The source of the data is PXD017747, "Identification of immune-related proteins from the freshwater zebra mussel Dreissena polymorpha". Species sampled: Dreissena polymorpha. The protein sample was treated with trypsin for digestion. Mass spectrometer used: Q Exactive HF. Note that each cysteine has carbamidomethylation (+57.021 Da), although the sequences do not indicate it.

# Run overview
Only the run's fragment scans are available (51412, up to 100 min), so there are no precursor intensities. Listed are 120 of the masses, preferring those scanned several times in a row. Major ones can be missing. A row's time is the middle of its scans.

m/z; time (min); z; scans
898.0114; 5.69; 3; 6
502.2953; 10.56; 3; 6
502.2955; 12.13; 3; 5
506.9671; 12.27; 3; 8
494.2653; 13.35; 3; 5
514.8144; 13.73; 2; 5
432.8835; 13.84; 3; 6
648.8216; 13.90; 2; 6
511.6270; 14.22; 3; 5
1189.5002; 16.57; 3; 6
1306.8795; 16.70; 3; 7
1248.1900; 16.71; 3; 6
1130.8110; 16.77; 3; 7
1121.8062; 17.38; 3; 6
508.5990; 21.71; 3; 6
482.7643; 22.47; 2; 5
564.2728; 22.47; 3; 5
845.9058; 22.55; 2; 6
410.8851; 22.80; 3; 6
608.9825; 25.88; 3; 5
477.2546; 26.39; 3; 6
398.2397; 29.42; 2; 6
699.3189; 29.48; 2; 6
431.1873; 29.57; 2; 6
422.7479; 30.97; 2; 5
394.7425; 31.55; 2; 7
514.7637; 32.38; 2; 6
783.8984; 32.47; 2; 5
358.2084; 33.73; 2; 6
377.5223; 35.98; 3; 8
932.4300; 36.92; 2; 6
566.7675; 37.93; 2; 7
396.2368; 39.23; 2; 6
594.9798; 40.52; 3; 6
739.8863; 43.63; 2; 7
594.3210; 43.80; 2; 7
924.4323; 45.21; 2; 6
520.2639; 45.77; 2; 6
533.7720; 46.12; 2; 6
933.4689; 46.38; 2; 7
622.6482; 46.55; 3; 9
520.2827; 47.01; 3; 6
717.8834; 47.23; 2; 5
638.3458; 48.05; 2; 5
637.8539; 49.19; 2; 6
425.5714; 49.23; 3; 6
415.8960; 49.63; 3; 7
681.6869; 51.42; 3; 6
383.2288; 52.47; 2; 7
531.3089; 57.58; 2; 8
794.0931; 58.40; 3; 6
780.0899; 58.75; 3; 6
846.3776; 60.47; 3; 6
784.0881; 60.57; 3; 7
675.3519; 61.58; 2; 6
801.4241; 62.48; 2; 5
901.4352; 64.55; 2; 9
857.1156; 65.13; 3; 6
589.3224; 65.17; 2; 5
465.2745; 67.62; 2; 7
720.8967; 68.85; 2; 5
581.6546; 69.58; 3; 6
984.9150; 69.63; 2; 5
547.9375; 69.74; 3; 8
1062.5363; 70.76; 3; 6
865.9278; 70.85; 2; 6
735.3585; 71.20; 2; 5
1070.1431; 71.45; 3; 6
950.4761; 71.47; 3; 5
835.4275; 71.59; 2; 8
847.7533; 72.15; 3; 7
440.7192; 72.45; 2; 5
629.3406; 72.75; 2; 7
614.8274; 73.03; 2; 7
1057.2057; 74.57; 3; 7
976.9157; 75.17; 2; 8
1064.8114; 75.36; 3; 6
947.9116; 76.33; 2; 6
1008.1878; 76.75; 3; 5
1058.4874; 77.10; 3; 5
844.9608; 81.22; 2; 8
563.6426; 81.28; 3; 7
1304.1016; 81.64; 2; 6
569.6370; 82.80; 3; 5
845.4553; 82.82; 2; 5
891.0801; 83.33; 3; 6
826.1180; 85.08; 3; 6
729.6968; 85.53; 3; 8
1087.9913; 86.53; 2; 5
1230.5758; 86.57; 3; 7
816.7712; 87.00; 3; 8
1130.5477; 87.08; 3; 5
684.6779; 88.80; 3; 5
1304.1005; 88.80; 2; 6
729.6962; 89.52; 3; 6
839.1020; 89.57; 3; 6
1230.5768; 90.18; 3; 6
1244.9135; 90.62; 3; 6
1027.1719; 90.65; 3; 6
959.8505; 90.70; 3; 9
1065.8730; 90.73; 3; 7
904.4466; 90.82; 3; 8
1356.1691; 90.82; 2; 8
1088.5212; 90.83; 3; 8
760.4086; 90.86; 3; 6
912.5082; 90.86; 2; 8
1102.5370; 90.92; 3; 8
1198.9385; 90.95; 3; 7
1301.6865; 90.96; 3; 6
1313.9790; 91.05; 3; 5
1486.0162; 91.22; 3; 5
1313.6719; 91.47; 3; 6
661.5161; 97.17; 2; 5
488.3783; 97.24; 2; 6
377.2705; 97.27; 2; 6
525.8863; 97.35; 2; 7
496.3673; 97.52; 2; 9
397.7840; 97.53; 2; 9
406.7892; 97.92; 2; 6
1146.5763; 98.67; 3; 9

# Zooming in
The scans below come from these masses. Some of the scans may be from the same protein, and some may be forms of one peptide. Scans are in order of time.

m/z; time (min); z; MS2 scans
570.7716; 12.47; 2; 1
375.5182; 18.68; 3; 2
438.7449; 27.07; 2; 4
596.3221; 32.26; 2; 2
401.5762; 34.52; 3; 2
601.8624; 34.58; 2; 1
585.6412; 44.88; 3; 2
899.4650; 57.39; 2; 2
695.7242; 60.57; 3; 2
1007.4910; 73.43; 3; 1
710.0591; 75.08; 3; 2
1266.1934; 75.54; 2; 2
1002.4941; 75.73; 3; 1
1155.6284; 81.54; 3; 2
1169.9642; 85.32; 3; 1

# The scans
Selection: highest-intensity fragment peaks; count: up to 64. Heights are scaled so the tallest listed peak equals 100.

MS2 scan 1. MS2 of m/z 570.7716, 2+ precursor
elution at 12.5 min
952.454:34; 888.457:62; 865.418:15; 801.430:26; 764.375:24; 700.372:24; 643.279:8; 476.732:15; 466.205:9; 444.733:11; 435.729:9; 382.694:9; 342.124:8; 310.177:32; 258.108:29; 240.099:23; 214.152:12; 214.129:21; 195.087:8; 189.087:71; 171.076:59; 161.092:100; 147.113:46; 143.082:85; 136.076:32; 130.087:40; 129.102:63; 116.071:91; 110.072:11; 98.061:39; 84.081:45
Peptide call: STSTGHM(ox)IYK (99%)
Peak identities: 161.09 is a(2), 189.09 is b(2), 129.10 is y(1)-H2O, 888.46 is y(8)-CH4SO, 171.08 is b(2)-H2O, 147.11 is y(1), 84.08 is imm K-NH3, 130.09 is y(1)-NH3, 952.45 is y(8), 136.08 is imm Y, 310.18 is y(2), 258.11 is b(3)-H2O, 801.43 is y(7)-CH4SO, 764.38 is y(6), 476.73 is y(8)++, 865.42 is y(7), 444.73 is y(8)-CH4SO++, 110.07 is imm H, 382.69 is y(6)++, 342.12 is GHM(ox) internal, 195.09 is GH internal

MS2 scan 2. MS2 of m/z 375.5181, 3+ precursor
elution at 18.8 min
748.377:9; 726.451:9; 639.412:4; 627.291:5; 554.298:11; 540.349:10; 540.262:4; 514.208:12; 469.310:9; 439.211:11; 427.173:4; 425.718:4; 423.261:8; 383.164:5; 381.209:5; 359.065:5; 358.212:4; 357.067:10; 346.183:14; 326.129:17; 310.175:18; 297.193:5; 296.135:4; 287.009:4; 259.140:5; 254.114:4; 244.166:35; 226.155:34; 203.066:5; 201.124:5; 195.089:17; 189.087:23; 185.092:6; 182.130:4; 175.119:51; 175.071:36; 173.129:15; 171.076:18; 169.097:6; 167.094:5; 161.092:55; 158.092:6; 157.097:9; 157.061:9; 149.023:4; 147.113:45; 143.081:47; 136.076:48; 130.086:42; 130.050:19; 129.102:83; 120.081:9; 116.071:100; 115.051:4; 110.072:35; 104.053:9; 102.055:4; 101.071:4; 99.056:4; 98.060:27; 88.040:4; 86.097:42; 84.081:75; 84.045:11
Against scan 1, the neutral mass is about 16.00 Da lighter. Recurring here: that scan's b(2), y(1) and y(2). Shifted by that mass: scan 1's y(6) to 748.38.
Peptide call: STSTGHMIYK (99%)
Peak identities: 129.10 is y(1)-H2O, 84.08 is imm K-NH3, 161.09 is a(2), 136.08 is imm Y, 147.11 is y(1), 130.09 is y(1)-NH3, 86.10 is imm L/I, 110.07 is imm H, 189.09 is b(2), 310.18 is y(2), 171.08 is b(2)-H2O, 326.13 is GHM internal, 346.18 is y(5)++, 554.30 is y(4), 439.21 is GHMI internal, 104.05 is imm M, 748.38 is y(6), 423.26 is y(3), 383.16 is STGH internal, 296.14 is TGH internal, 427.17 is TGHM internal

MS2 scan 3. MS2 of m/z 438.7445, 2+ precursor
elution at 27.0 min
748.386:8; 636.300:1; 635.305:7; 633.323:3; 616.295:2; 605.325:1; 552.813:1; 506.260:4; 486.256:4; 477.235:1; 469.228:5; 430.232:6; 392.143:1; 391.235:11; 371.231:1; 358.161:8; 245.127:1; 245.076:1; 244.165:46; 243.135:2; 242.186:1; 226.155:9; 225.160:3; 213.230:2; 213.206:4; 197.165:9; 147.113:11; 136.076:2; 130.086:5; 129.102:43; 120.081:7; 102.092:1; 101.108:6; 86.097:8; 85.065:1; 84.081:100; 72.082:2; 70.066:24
Peptide call: KLEDFPK (99%)
Peak identities: 84.08 is imm K-NH3, 244.17 is y(2), 129.10 is y(1)-H2O, 70.07 is imm P, 147.11 is y(1), 391.24 is y(3), 226.16 is y(2)-H2O, 358.16 is LED internal, 748.39 is y(6), 86.10 is imm L/I, 635.31 is y(5), 120.08 is imm F, 430.23 is precursor-NH3++, 101.11 is a(1), 130.09 is y(1)-NH3, 469.23 is b(4)-NH3, 486.26 is b(4), 506.26 is y(4), 633.32 is b(5), 225.16 is b(2)-NH3, 616.30 is b(5)-NH3, 243.14 is LE internal, 605.33 is a(5), 245.08 is ED internal, 245.13 is FP internal, 242.19 is b(2), 392.14 is EDF internal, 371.23 is b(3)

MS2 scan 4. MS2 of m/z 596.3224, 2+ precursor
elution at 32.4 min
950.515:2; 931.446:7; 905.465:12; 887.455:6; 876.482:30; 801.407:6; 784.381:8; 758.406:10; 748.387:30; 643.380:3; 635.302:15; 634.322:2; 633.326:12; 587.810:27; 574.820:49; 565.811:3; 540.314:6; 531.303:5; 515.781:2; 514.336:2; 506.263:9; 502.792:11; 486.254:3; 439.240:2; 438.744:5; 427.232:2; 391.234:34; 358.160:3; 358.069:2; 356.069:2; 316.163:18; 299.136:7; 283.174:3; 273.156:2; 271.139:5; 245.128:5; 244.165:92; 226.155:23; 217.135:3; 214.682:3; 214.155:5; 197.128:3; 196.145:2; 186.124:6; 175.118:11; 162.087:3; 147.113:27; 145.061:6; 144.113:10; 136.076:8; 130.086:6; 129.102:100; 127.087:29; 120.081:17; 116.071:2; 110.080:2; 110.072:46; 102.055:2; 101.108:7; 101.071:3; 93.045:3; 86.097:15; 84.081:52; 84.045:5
Against scan 3, this peptide measures about 315.16 Da heavier. The peaks in common include that scan's y(1), y(2), y(3), y(4), y(5) and y(6). Shifted by that mass: that scan's b(4) to 801.41 (b(7) here).
Peptide call: SGK(carb)KLEDFPK (55%) or (carb)-SGKKLEDFPK (30%)
The fragments leave the site open.
Peak identities (best match): 129.10 is y(1)-H2O, 244.17 is y(2), 84.08 is imm K-NH3, 391.23 is y(3), 876.48 is y(7), 748.39 is y(6), 147.11 is y(1), 587.81 is precursor-NH3++, 226.16 is y(2)-H2O, 316.16 is b(3), 120.08 is imm F, 635.30 is y(5), 86.10 is imm L/I, 506.26 is y(4), 784.38 is b(7)-NH3, 931.45 is b(8)-NH3, 299.14 is b(3)-NH3, 101.11 is imm K, 801.41 is b(7), 130.09 is y(1)-NH3, 540.31 is b(5)-NH3, 145.06 is b(2), 84.05 is imm E-H2O, 245.13 is FP internal, 438.74 is y(7)++, 486.25 is KLED internal, 217.14 is FP-CO internal, 358.16 is LED internal, 427.23 is b(4)-NH3, 515.78 is y(8)-NH3++, 102.06 is imm E

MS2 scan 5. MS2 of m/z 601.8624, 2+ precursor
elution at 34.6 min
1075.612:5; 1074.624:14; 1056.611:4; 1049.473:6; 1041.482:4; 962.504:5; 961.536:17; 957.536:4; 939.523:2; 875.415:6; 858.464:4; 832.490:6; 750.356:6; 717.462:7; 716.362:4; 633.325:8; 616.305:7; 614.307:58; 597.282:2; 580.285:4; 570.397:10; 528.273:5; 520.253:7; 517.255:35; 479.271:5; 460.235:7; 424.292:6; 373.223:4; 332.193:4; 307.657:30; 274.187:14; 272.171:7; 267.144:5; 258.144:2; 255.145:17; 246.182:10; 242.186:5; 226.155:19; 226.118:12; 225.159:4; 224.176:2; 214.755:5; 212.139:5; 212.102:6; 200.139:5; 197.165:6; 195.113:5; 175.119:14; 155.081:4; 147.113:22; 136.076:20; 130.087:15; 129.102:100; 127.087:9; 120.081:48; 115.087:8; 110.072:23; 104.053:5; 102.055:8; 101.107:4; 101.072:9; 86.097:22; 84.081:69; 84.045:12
Compared with scan 3, the neutral mass is about 326.24 Da heavier. The peaks in common include that scan's b(2), b(5) and y(1). Shifted by that mass: that scan's y(2) to 570.40 (y(5) here), y(3) to 717.46 (y(6) here), y(4) to 832.49 (y(7) here), y(5) to 961.54 (y(8) here), y(6) to 1074.62 (y(9) here).
Peptide call: KLEDFPKVVK (99%)
Peak identities: 129.10 is y(1)-H2O, 84.08 is imm K-NH3, 120.08 is imm F, 86.10 is imm L/I, 147.11 is y(1), 961.54 is y(8), 130.09 is y(1)-NH3, 1074.62 is y(9), 84.05 is imm E-H2O, 246.18 is y(2), 570.40 is y(5), 633.33 is b(5), 102.06 is imm E, 717.46 is y(6), 616.31 is b(5)-NH3, 832.49 is y(7), 424.29 is PKVV internal, 242.19 is b(2), 479.27 is b(8)++, 858.46 is b(7), 373.22 is FPK internal, 101.11 is a(1), 1056.61 is b(9), 957.54 is b(8), 225.16 is b(2)-NH3, 939.52 is b(8)-H2O, 224.18 is b(2)-H2O
Another precursor seems to contribute: AKAEQPQSSGGFPGGMPR [z=3] - 175.12 is y(1), 200.14 is b(2), 272.17 is y(2), 460.24 is y(4), 517.26 is y(5), 614.31 is y(6), 875.42 is y(9)

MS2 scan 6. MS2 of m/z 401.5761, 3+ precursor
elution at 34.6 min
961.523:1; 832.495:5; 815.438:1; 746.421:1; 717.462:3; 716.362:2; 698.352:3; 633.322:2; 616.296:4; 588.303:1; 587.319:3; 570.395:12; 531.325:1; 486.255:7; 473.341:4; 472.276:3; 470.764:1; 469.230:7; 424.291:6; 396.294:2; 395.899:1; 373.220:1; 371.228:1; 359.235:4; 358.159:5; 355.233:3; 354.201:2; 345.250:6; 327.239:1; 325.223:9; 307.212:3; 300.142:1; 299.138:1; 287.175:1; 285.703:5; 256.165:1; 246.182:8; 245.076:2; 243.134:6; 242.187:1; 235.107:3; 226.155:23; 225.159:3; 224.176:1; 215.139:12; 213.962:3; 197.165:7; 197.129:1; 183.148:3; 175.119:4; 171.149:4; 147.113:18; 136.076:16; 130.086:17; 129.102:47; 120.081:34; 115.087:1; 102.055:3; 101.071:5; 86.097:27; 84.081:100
Same neutral mass as scan 5, at another charge and at about the same time. Shared peaks include scan 5's b(2), b(5), y(1), y(2), y(5), y(6), y(7) and y(8).
Peptide call: KLEDFPKVVK (99%)
Peak identities: 84.08 is imm K-NH3, 129.10 is y(1)-H2O, 120.08 is imm F, 86.10 is imm L/I, 147.11 is y(1), 130.09 is y(1)-NH3, 570.40 is y(5), 325.22 is PKV internal, 246.18 is y(2), 469.23 is b(4)-NH3, 486.26 is b(4), 424.29 is PKVV internal, 345.25 is y(3), 832.50 is y(7), 285.70 is y(5)++, 358.16 is LED internal, 359.24 is y(6)++, 616.30 is b(5)-NH3, 473.34 is y(4), 717.46 is y(6), 225.16 is b(2)-NH3, 102.06 is imm E, 354.20 is b(3)-NH3, 633.32 is b(5), 327.24 is y(3)-H2O, 961.52 is y(8), 371.23 is b(3), 373.22 is FPK internal, 395.90 is precursor-NH3+++, 242.19 is b(2), 470.76 is b(8)-NH3++, 224.18 is b(2)-H2O

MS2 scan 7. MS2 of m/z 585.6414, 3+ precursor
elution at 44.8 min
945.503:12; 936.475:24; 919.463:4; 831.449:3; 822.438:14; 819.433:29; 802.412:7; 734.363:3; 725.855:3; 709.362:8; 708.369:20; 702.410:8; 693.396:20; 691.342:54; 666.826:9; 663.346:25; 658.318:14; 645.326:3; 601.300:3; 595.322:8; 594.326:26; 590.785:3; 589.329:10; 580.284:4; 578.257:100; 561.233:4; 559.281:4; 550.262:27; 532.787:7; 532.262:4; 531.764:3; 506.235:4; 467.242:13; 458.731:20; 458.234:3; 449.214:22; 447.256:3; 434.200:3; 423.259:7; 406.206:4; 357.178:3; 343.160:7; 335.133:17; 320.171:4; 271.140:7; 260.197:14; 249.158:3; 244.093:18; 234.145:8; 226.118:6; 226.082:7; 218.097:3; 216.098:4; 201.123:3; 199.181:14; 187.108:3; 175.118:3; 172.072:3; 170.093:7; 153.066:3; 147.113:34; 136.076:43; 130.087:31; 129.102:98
Peptide call: RYEEIKNEVGNYIK (99%)
Peak identities: 578.26 is b(4), 129.10 is y(1)-H2O, 691.34 is b(5), 136.08 is imm Y, 147.11 is y(1), 130.09 is y(1)-NH3, 819.43 is b(6), 550.26 is a(4), 594.33 is y(5), 663.35 is a(5), 936.48 is y(8), 449.21 is b(3), 693.40 is y(6), 458.73 is b(7)-NH3++, 244.09 is NE internal, 335.13 is GNY internal, 260.20 is y(2), 822.44 is y(7), 658.32 is b(11)-NH3++, 467.24 is b(7)++, 589.33 is y(10)++, 666.83 is b(11)++, 709.36 is y(12)-H2O++, 802.41 is b(6)-NH3, 271.14 is VGN internal, 226.08 is NE-H2O internal, 532.79 is y(9)++, 423.26 is y(3), 343.16 is NEV internal, 919.46 is y(8)-NH3, 561.23 is b(4)-NH3, 320.17 is b(2), 532.26 is b(8)++ isotope, 216.10 is NE-CO internal, 434.20 is VGNY internal, 458.23 is b(7)-H2O++, 172.07 is GN internal, 531.76 is b(8)++, 601.30 is b(10)-NH3++

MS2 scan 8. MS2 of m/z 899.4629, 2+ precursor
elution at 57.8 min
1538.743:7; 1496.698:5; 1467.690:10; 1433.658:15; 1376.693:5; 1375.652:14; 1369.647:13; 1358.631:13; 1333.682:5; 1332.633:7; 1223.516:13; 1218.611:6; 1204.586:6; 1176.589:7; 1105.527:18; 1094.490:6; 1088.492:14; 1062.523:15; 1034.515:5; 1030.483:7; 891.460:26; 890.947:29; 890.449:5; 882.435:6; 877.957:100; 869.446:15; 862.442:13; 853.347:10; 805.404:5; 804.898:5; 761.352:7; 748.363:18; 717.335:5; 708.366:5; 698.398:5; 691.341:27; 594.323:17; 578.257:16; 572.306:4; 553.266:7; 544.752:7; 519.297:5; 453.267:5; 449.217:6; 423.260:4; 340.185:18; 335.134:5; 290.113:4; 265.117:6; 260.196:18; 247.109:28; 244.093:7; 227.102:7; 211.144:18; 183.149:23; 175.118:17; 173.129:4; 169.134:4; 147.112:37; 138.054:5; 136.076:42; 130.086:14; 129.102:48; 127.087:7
Relative to scan 7, this peptide measures about 43.01 Da heavier. Shared peaks include that scan's b(3), b(4), b(5), y(1), y(2), y(3) and y(5). Moved by the same mass, divided by the ion's charge: scan 7's b(6) to 862.44, b(8)++ to 553.27.
Peptide call: RYEEIK(carb)NEVGNYIK (90%)
Peak identities: 129.10 is y(1)-H2O, 136.08 is imm Y, 147.11 is y(1), 890.95 is precursor-NH3++, 691.34 is b(5), 260.20 is y(2), 1105.53 is b(8), 594.32 is y(5), 578.26 is b(4), 1375.65 is b(11), 130.09 is y(1)-NH3, 1088.49 is b(8)-NH3, 1358.63 is b(11)-NH3, 862.44 is b(6), 1538.74 is b(12), 544.75 is b(8)-NH3++, 553.27 is b(8)++, 761.35 is b(12)-NH3++, 1204.59 is b(9), 449.22 is b(3), 805.40 is y(7)-NH3, 890.45 is precursor-H2O++, 335.13 is GNY internal, 423.26 is y(3)

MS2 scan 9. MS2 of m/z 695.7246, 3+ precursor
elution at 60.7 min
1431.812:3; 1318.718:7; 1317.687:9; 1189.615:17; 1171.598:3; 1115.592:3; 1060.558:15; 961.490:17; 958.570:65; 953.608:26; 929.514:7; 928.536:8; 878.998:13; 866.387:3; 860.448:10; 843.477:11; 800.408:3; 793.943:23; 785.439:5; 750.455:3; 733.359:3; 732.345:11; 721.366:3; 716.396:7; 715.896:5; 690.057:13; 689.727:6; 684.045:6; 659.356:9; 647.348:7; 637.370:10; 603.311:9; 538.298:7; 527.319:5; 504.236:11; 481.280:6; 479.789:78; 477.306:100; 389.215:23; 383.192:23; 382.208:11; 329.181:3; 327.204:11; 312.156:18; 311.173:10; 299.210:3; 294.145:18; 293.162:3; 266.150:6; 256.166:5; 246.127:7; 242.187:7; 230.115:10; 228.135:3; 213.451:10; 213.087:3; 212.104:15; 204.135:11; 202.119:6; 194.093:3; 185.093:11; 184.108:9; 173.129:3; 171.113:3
Peptide call: QTVAVGVIKEVTKEVDGQGK (99%)
Peak identities: 793.94 is y(15)++, 389.22 is y(4), 383.19 is b(4)-NH3, 312.16 is b(3)-NH3, 961.49 is y(9), 1189.62 is y(11), 212.10 is b(2)-H2O, 1060.56 is y(10), 879.00 is y(17)++, 690.06 is precursor-NH3+++, 327.20 is VAVG internal, 204.14 is y(2), 732.35 is y(7), 382.21 is b(4)-H2O, 843.48 is y(16)++, 504.24 is y(5), 230.12 is b(2), 311.17 is b(3)-H2O, 637.37 is b(7)-H2O, 860.45 is y(8), 1317.69 is y(12), 659.36 is y(12)++, 603.31 is y(6), 928.54 is y(18)++, 538.30 is b(6)-H2O, 242.19 is IK internal, 716.40 is y(13)++ isotope, 481.28 is b(5)-H2O, 689.73 is precursor-H2O+++, 202.12 is a(2), 715.90 is y(13)++, 256.17 is VGV internal, 785.44 is y(15)-NH3++, 1171.60 is y(11)-H2O, 228.14 is AVG internal, 213.09 is b(2)-NH3, 329.18 is b(3), 750.46 is b(8)-H2O, 171.11 is VA internal

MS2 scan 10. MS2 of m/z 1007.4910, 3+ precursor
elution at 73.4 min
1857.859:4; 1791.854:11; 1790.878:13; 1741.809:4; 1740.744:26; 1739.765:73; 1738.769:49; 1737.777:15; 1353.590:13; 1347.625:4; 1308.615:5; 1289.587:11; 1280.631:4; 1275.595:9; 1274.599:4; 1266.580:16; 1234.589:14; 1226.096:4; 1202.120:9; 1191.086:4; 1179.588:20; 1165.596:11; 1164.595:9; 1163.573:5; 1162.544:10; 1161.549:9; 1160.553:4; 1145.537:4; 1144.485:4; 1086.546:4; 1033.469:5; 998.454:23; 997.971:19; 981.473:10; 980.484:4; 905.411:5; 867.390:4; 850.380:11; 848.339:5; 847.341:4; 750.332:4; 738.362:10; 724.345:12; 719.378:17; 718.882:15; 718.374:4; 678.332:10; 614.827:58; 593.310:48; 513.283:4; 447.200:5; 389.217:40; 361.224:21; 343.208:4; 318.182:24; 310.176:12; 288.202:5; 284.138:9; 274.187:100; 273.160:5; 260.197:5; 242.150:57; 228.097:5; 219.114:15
Peptide call: AVAFVPISGWHGDNM(ox)IEPTEKMPWYK at M+1 (85%)
Peak identities: 242.15 is b(3), 593.31 is y(4), 389.22 is b(4), 318.18 is VAF internal, 361.22 is a(4), 1179.59 is y(9), 1266.58 is y(21)++, 1234.59 is y(21)-CH4SO++, 724.35 is y(5), 310.18 is y(2), 1165.60 is b(11), 1162.54 is y(9)-NH3, 981.47 is y(7), 678.33 is PISGWH internal, 447.20 is PWY internal, 1308.62 is y(10)

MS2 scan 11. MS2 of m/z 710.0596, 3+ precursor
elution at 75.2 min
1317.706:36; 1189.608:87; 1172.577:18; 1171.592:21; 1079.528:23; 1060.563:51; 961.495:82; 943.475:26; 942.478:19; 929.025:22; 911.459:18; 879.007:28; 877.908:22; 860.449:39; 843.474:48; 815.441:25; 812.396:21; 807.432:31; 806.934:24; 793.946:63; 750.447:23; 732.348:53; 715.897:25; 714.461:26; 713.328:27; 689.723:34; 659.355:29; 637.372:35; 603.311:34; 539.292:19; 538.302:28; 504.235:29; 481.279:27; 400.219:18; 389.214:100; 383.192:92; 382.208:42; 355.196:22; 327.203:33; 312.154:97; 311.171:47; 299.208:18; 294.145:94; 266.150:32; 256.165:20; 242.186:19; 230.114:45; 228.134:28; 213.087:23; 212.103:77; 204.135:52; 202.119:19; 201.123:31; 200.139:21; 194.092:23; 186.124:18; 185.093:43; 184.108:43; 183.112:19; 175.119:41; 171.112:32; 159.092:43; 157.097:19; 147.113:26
Peptide call: no confident match

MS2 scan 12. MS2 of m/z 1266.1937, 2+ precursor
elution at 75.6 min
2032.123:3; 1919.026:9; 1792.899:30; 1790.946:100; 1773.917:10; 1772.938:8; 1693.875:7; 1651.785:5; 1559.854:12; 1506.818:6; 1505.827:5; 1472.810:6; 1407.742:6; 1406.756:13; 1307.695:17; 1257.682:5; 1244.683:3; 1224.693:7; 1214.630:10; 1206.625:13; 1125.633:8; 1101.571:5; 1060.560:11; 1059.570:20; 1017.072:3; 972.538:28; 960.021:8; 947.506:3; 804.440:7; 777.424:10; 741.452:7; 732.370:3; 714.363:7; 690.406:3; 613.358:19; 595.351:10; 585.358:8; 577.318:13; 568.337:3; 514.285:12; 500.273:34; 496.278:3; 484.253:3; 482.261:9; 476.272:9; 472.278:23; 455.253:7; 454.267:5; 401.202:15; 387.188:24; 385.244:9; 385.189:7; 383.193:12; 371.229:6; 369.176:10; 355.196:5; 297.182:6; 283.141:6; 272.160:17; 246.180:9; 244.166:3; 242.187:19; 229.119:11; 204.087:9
Peptide call: VETGILKPGMVVTFSPANITTEVK (99%)
Peak identities: 1790.95 is y(17), 500.27 is b(5), 972.54 is y(9), 387.19 is b(4), 472.28 is a(5), 1059.57 is y(10), 242.19 is LK internal, 613.36 is b(6), 272.16 is TGI internal, 1307.70 is y(12), 401.20 is ETGI internal, 1206.63 is y(11), 1406.76 is y(13), 577.32 is y(5), 1559.85 is b(15), 229.12 is b(2), 595.35 is b(6)-H2O, 369.18 is b(4)-H2O, 1773.92 is y(17)-NH3, 476.27 is y(4), 1919.03 is y(18), 385.24 is TGIL internal, 246.18 is y(2), 482.26 is b(5)-H2O, 585.36 is a(6), 1772.94 is y(17)-H2O, 1125.63 is b(11), 960.02 is y(18)++, 385.19 is PGMV internal, 1224.69 is b(12), 741.45 is b(7), 804.44 is y(7), 1693.88 is y(16), 283.14 is PAN internal, 1506.82 is y(14) isotope, 1472.81 is b(14), 1505.83 is y(14), 1257.68 is precursor-NH3++, 690.41 is y(6), 2032.12 is y(19)

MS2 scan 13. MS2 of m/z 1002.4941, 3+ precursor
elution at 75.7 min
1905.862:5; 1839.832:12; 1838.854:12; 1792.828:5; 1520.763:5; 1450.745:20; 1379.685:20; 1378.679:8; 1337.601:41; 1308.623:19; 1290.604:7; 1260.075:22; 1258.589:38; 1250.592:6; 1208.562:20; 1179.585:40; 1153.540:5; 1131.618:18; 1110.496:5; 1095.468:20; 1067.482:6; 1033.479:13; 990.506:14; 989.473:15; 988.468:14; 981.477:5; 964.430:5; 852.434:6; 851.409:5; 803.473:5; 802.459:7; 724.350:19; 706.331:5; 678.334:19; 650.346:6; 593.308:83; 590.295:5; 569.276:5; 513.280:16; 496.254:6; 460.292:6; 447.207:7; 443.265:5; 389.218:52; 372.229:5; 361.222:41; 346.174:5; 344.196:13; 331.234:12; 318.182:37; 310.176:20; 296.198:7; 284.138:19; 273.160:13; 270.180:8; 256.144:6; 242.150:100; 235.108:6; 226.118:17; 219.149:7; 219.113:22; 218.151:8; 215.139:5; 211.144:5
Peptide call: AVAFVPISGWHGDNMIEPTEKMPWYK at M+2 (99%)
Peak identities: 242.15 is b(3), 593.31 is y(4), 389.22 is b(4), 361.22 is a(4), 1179.59 is y(9), 1258.59 is y(21)++, 318.18 is VAF internal, 219.11 is AF internal, 310.18 is y(2), 678.33 is PISGWH internal, 1308.62 is y(10), 284.14 is PW internal, 724.35 is y(5), 988.47 is y(16)++, 344.20 is FVP internal, 1838.85 is y(15), 1290.60 is y(10)-H2O, 256.14 is PW-CO internal, 496.25 is y(3), 852.43 is y(6), 590.30 is y(9)++, 981.48 is y(7), 1153.54 is y(19)++, 211.14 is PI internal

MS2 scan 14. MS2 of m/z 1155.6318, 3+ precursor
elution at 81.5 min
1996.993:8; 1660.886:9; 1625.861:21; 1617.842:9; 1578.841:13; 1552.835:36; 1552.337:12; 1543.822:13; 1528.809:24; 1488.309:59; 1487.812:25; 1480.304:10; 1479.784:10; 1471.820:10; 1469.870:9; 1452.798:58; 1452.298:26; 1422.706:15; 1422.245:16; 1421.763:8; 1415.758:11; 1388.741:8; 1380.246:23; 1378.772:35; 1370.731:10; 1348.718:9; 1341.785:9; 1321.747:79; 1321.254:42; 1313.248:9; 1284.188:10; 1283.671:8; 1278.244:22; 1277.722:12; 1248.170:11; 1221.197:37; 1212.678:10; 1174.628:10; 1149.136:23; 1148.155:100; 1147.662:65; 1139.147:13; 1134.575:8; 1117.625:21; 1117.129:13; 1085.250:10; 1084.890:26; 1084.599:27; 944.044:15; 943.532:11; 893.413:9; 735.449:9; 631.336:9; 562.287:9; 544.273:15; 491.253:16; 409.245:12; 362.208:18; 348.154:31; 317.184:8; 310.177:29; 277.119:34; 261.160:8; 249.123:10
Peptide call: TLFEAFDSIFPPTRPFEKPLRLPLQDVYK (90%)
Peak identities: 1148.16 is y(19)++ isotope, 1321.75 is y(22)++ isotope, 1147.66 is y(19)++, 1488.31 is y(25)++ isotope, 1452.80 is y(24)++ isotope, 1321.25 is y(22)++, 1221.20 is y(20)++, 1552.84 is y(26)++ isotope, 1378.77 is y(23)++, 348.15 is FEA internal, 310.18 is y(2), 1452.30 is y(24)++, 1487.81 is y(25)++, 1528.81 is b(26)++, 1625.86 is y(27)++, 362.21 is b(3), 491.25 is b(4), 544.27 is b(5)-H2O, 1543.82 is y(26)-NH3++, 1139.15 is y(19)-NH3++, 1552.34 is y(26)++, 1277.72 is y(21)++, 409.25 is y(3), 1212.68 is y(20)-NH3++, 735.45 is y(12)++, 1341.79 is y(11), 893.41 is b(8)-H2O, 562.29 is b(5), 1469.87 is y(12)

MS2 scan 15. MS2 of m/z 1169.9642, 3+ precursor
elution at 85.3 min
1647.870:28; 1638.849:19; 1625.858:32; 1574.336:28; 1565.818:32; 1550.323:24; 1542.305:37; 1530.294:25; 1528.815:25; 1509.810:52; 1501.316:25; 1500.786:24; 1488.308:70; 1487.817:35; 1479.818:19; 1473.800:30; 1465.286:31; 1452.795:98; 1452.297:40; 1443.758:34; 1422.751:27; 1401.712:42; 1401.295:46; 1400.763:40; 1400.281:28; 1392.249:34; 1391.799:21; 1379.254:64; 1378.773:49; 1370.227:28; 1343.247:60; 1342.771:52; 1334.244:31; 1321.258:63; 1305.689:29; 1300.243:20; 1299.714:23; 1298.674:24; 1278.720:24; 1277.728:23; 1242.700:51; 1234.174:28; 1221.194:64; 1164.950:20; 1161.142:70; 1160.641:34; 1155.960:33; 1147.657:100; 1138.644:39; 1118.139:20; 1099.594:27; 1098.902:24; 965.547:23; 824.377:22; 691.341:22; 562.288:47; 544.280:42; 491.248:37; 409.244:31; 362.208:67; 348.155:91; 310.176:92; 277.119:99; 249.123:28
Peptide call: none found

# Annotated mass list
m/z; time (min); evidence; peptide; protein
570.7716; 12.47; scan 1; STSTGHM(ox)IYK; Elongation factor 1-alpha (A0A9D3Z4Q3)
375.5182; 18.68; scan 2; STSTGHMIYK; Elongation factor 1-alpha (A0A9D3Z4Q3)
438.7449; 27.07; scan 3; KLEDFPK; Elongation factor 1-alpha (A0A9D3Z4Q3)
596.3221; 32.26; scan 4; SGK(carb)KLEDFPK (site uncertain); Elongation factor 1-alpha (A0A9D3Z4Q3)
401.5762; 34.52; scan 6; KLEDFPKVVK; Elongation factor 1-alpha (A0A9D3Z4Q3)
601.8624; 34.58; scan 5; KLEDFPKVVK; Elongation factor 1-alpha (A0A9D3Z4Q3)
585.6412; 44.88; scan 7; RYEEIKNEVGNYIK; Elongation factor 1-alpha (A0A9D3Z4Q3)
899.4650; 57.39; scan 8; RYEEIK(carb)NEVGNYIK; Elongation factor 1-alpha (A0A9D3Z4Q3)
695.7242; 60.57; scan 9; QTVAVGVIKEVTKEVDGQGK; Elongation factor 1-alpha (A0A9D3Z4Q3)
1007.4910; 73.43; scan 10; AVAFVPISGWHGDNM(ox)IEPTEKMPWYK at M+1; Elongation factor 1-alpha (A0A9D3Z4Q3)
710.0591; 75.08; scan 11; unlabelled; -
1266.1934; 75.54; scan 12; VETGILKPGMVVTFSPANITTEVK; Elongation factor 1-alpha (A0A9D3Z4Q3)
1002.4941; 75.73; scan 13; AVAFVPISGWHGDNMIEPTEKMPWYK at M+2; Elongation factor 1-alpha (A0A9D3Z4Q3)
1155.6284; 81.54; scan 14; TLFEAFDSIFPPTRPFEKPLRLPLQDVYK; Elongation factor 1-alpha (A0A9D3Z4Q3)
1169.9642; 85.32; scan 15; unlabelled; -

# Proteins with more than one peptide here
- Scans 1, 2, 3, 4, 5, 6, 7, 8, 9, 10, 12, 13 and 14: 9 peptides of Elongation factor 1-alpha (DPMN_070061, A0A9D3Z4Q3). These scans cover residues 21-30, 166-179, 187-212, 227-255, 267-290, 383-395 and 431-450 of its 459 residues.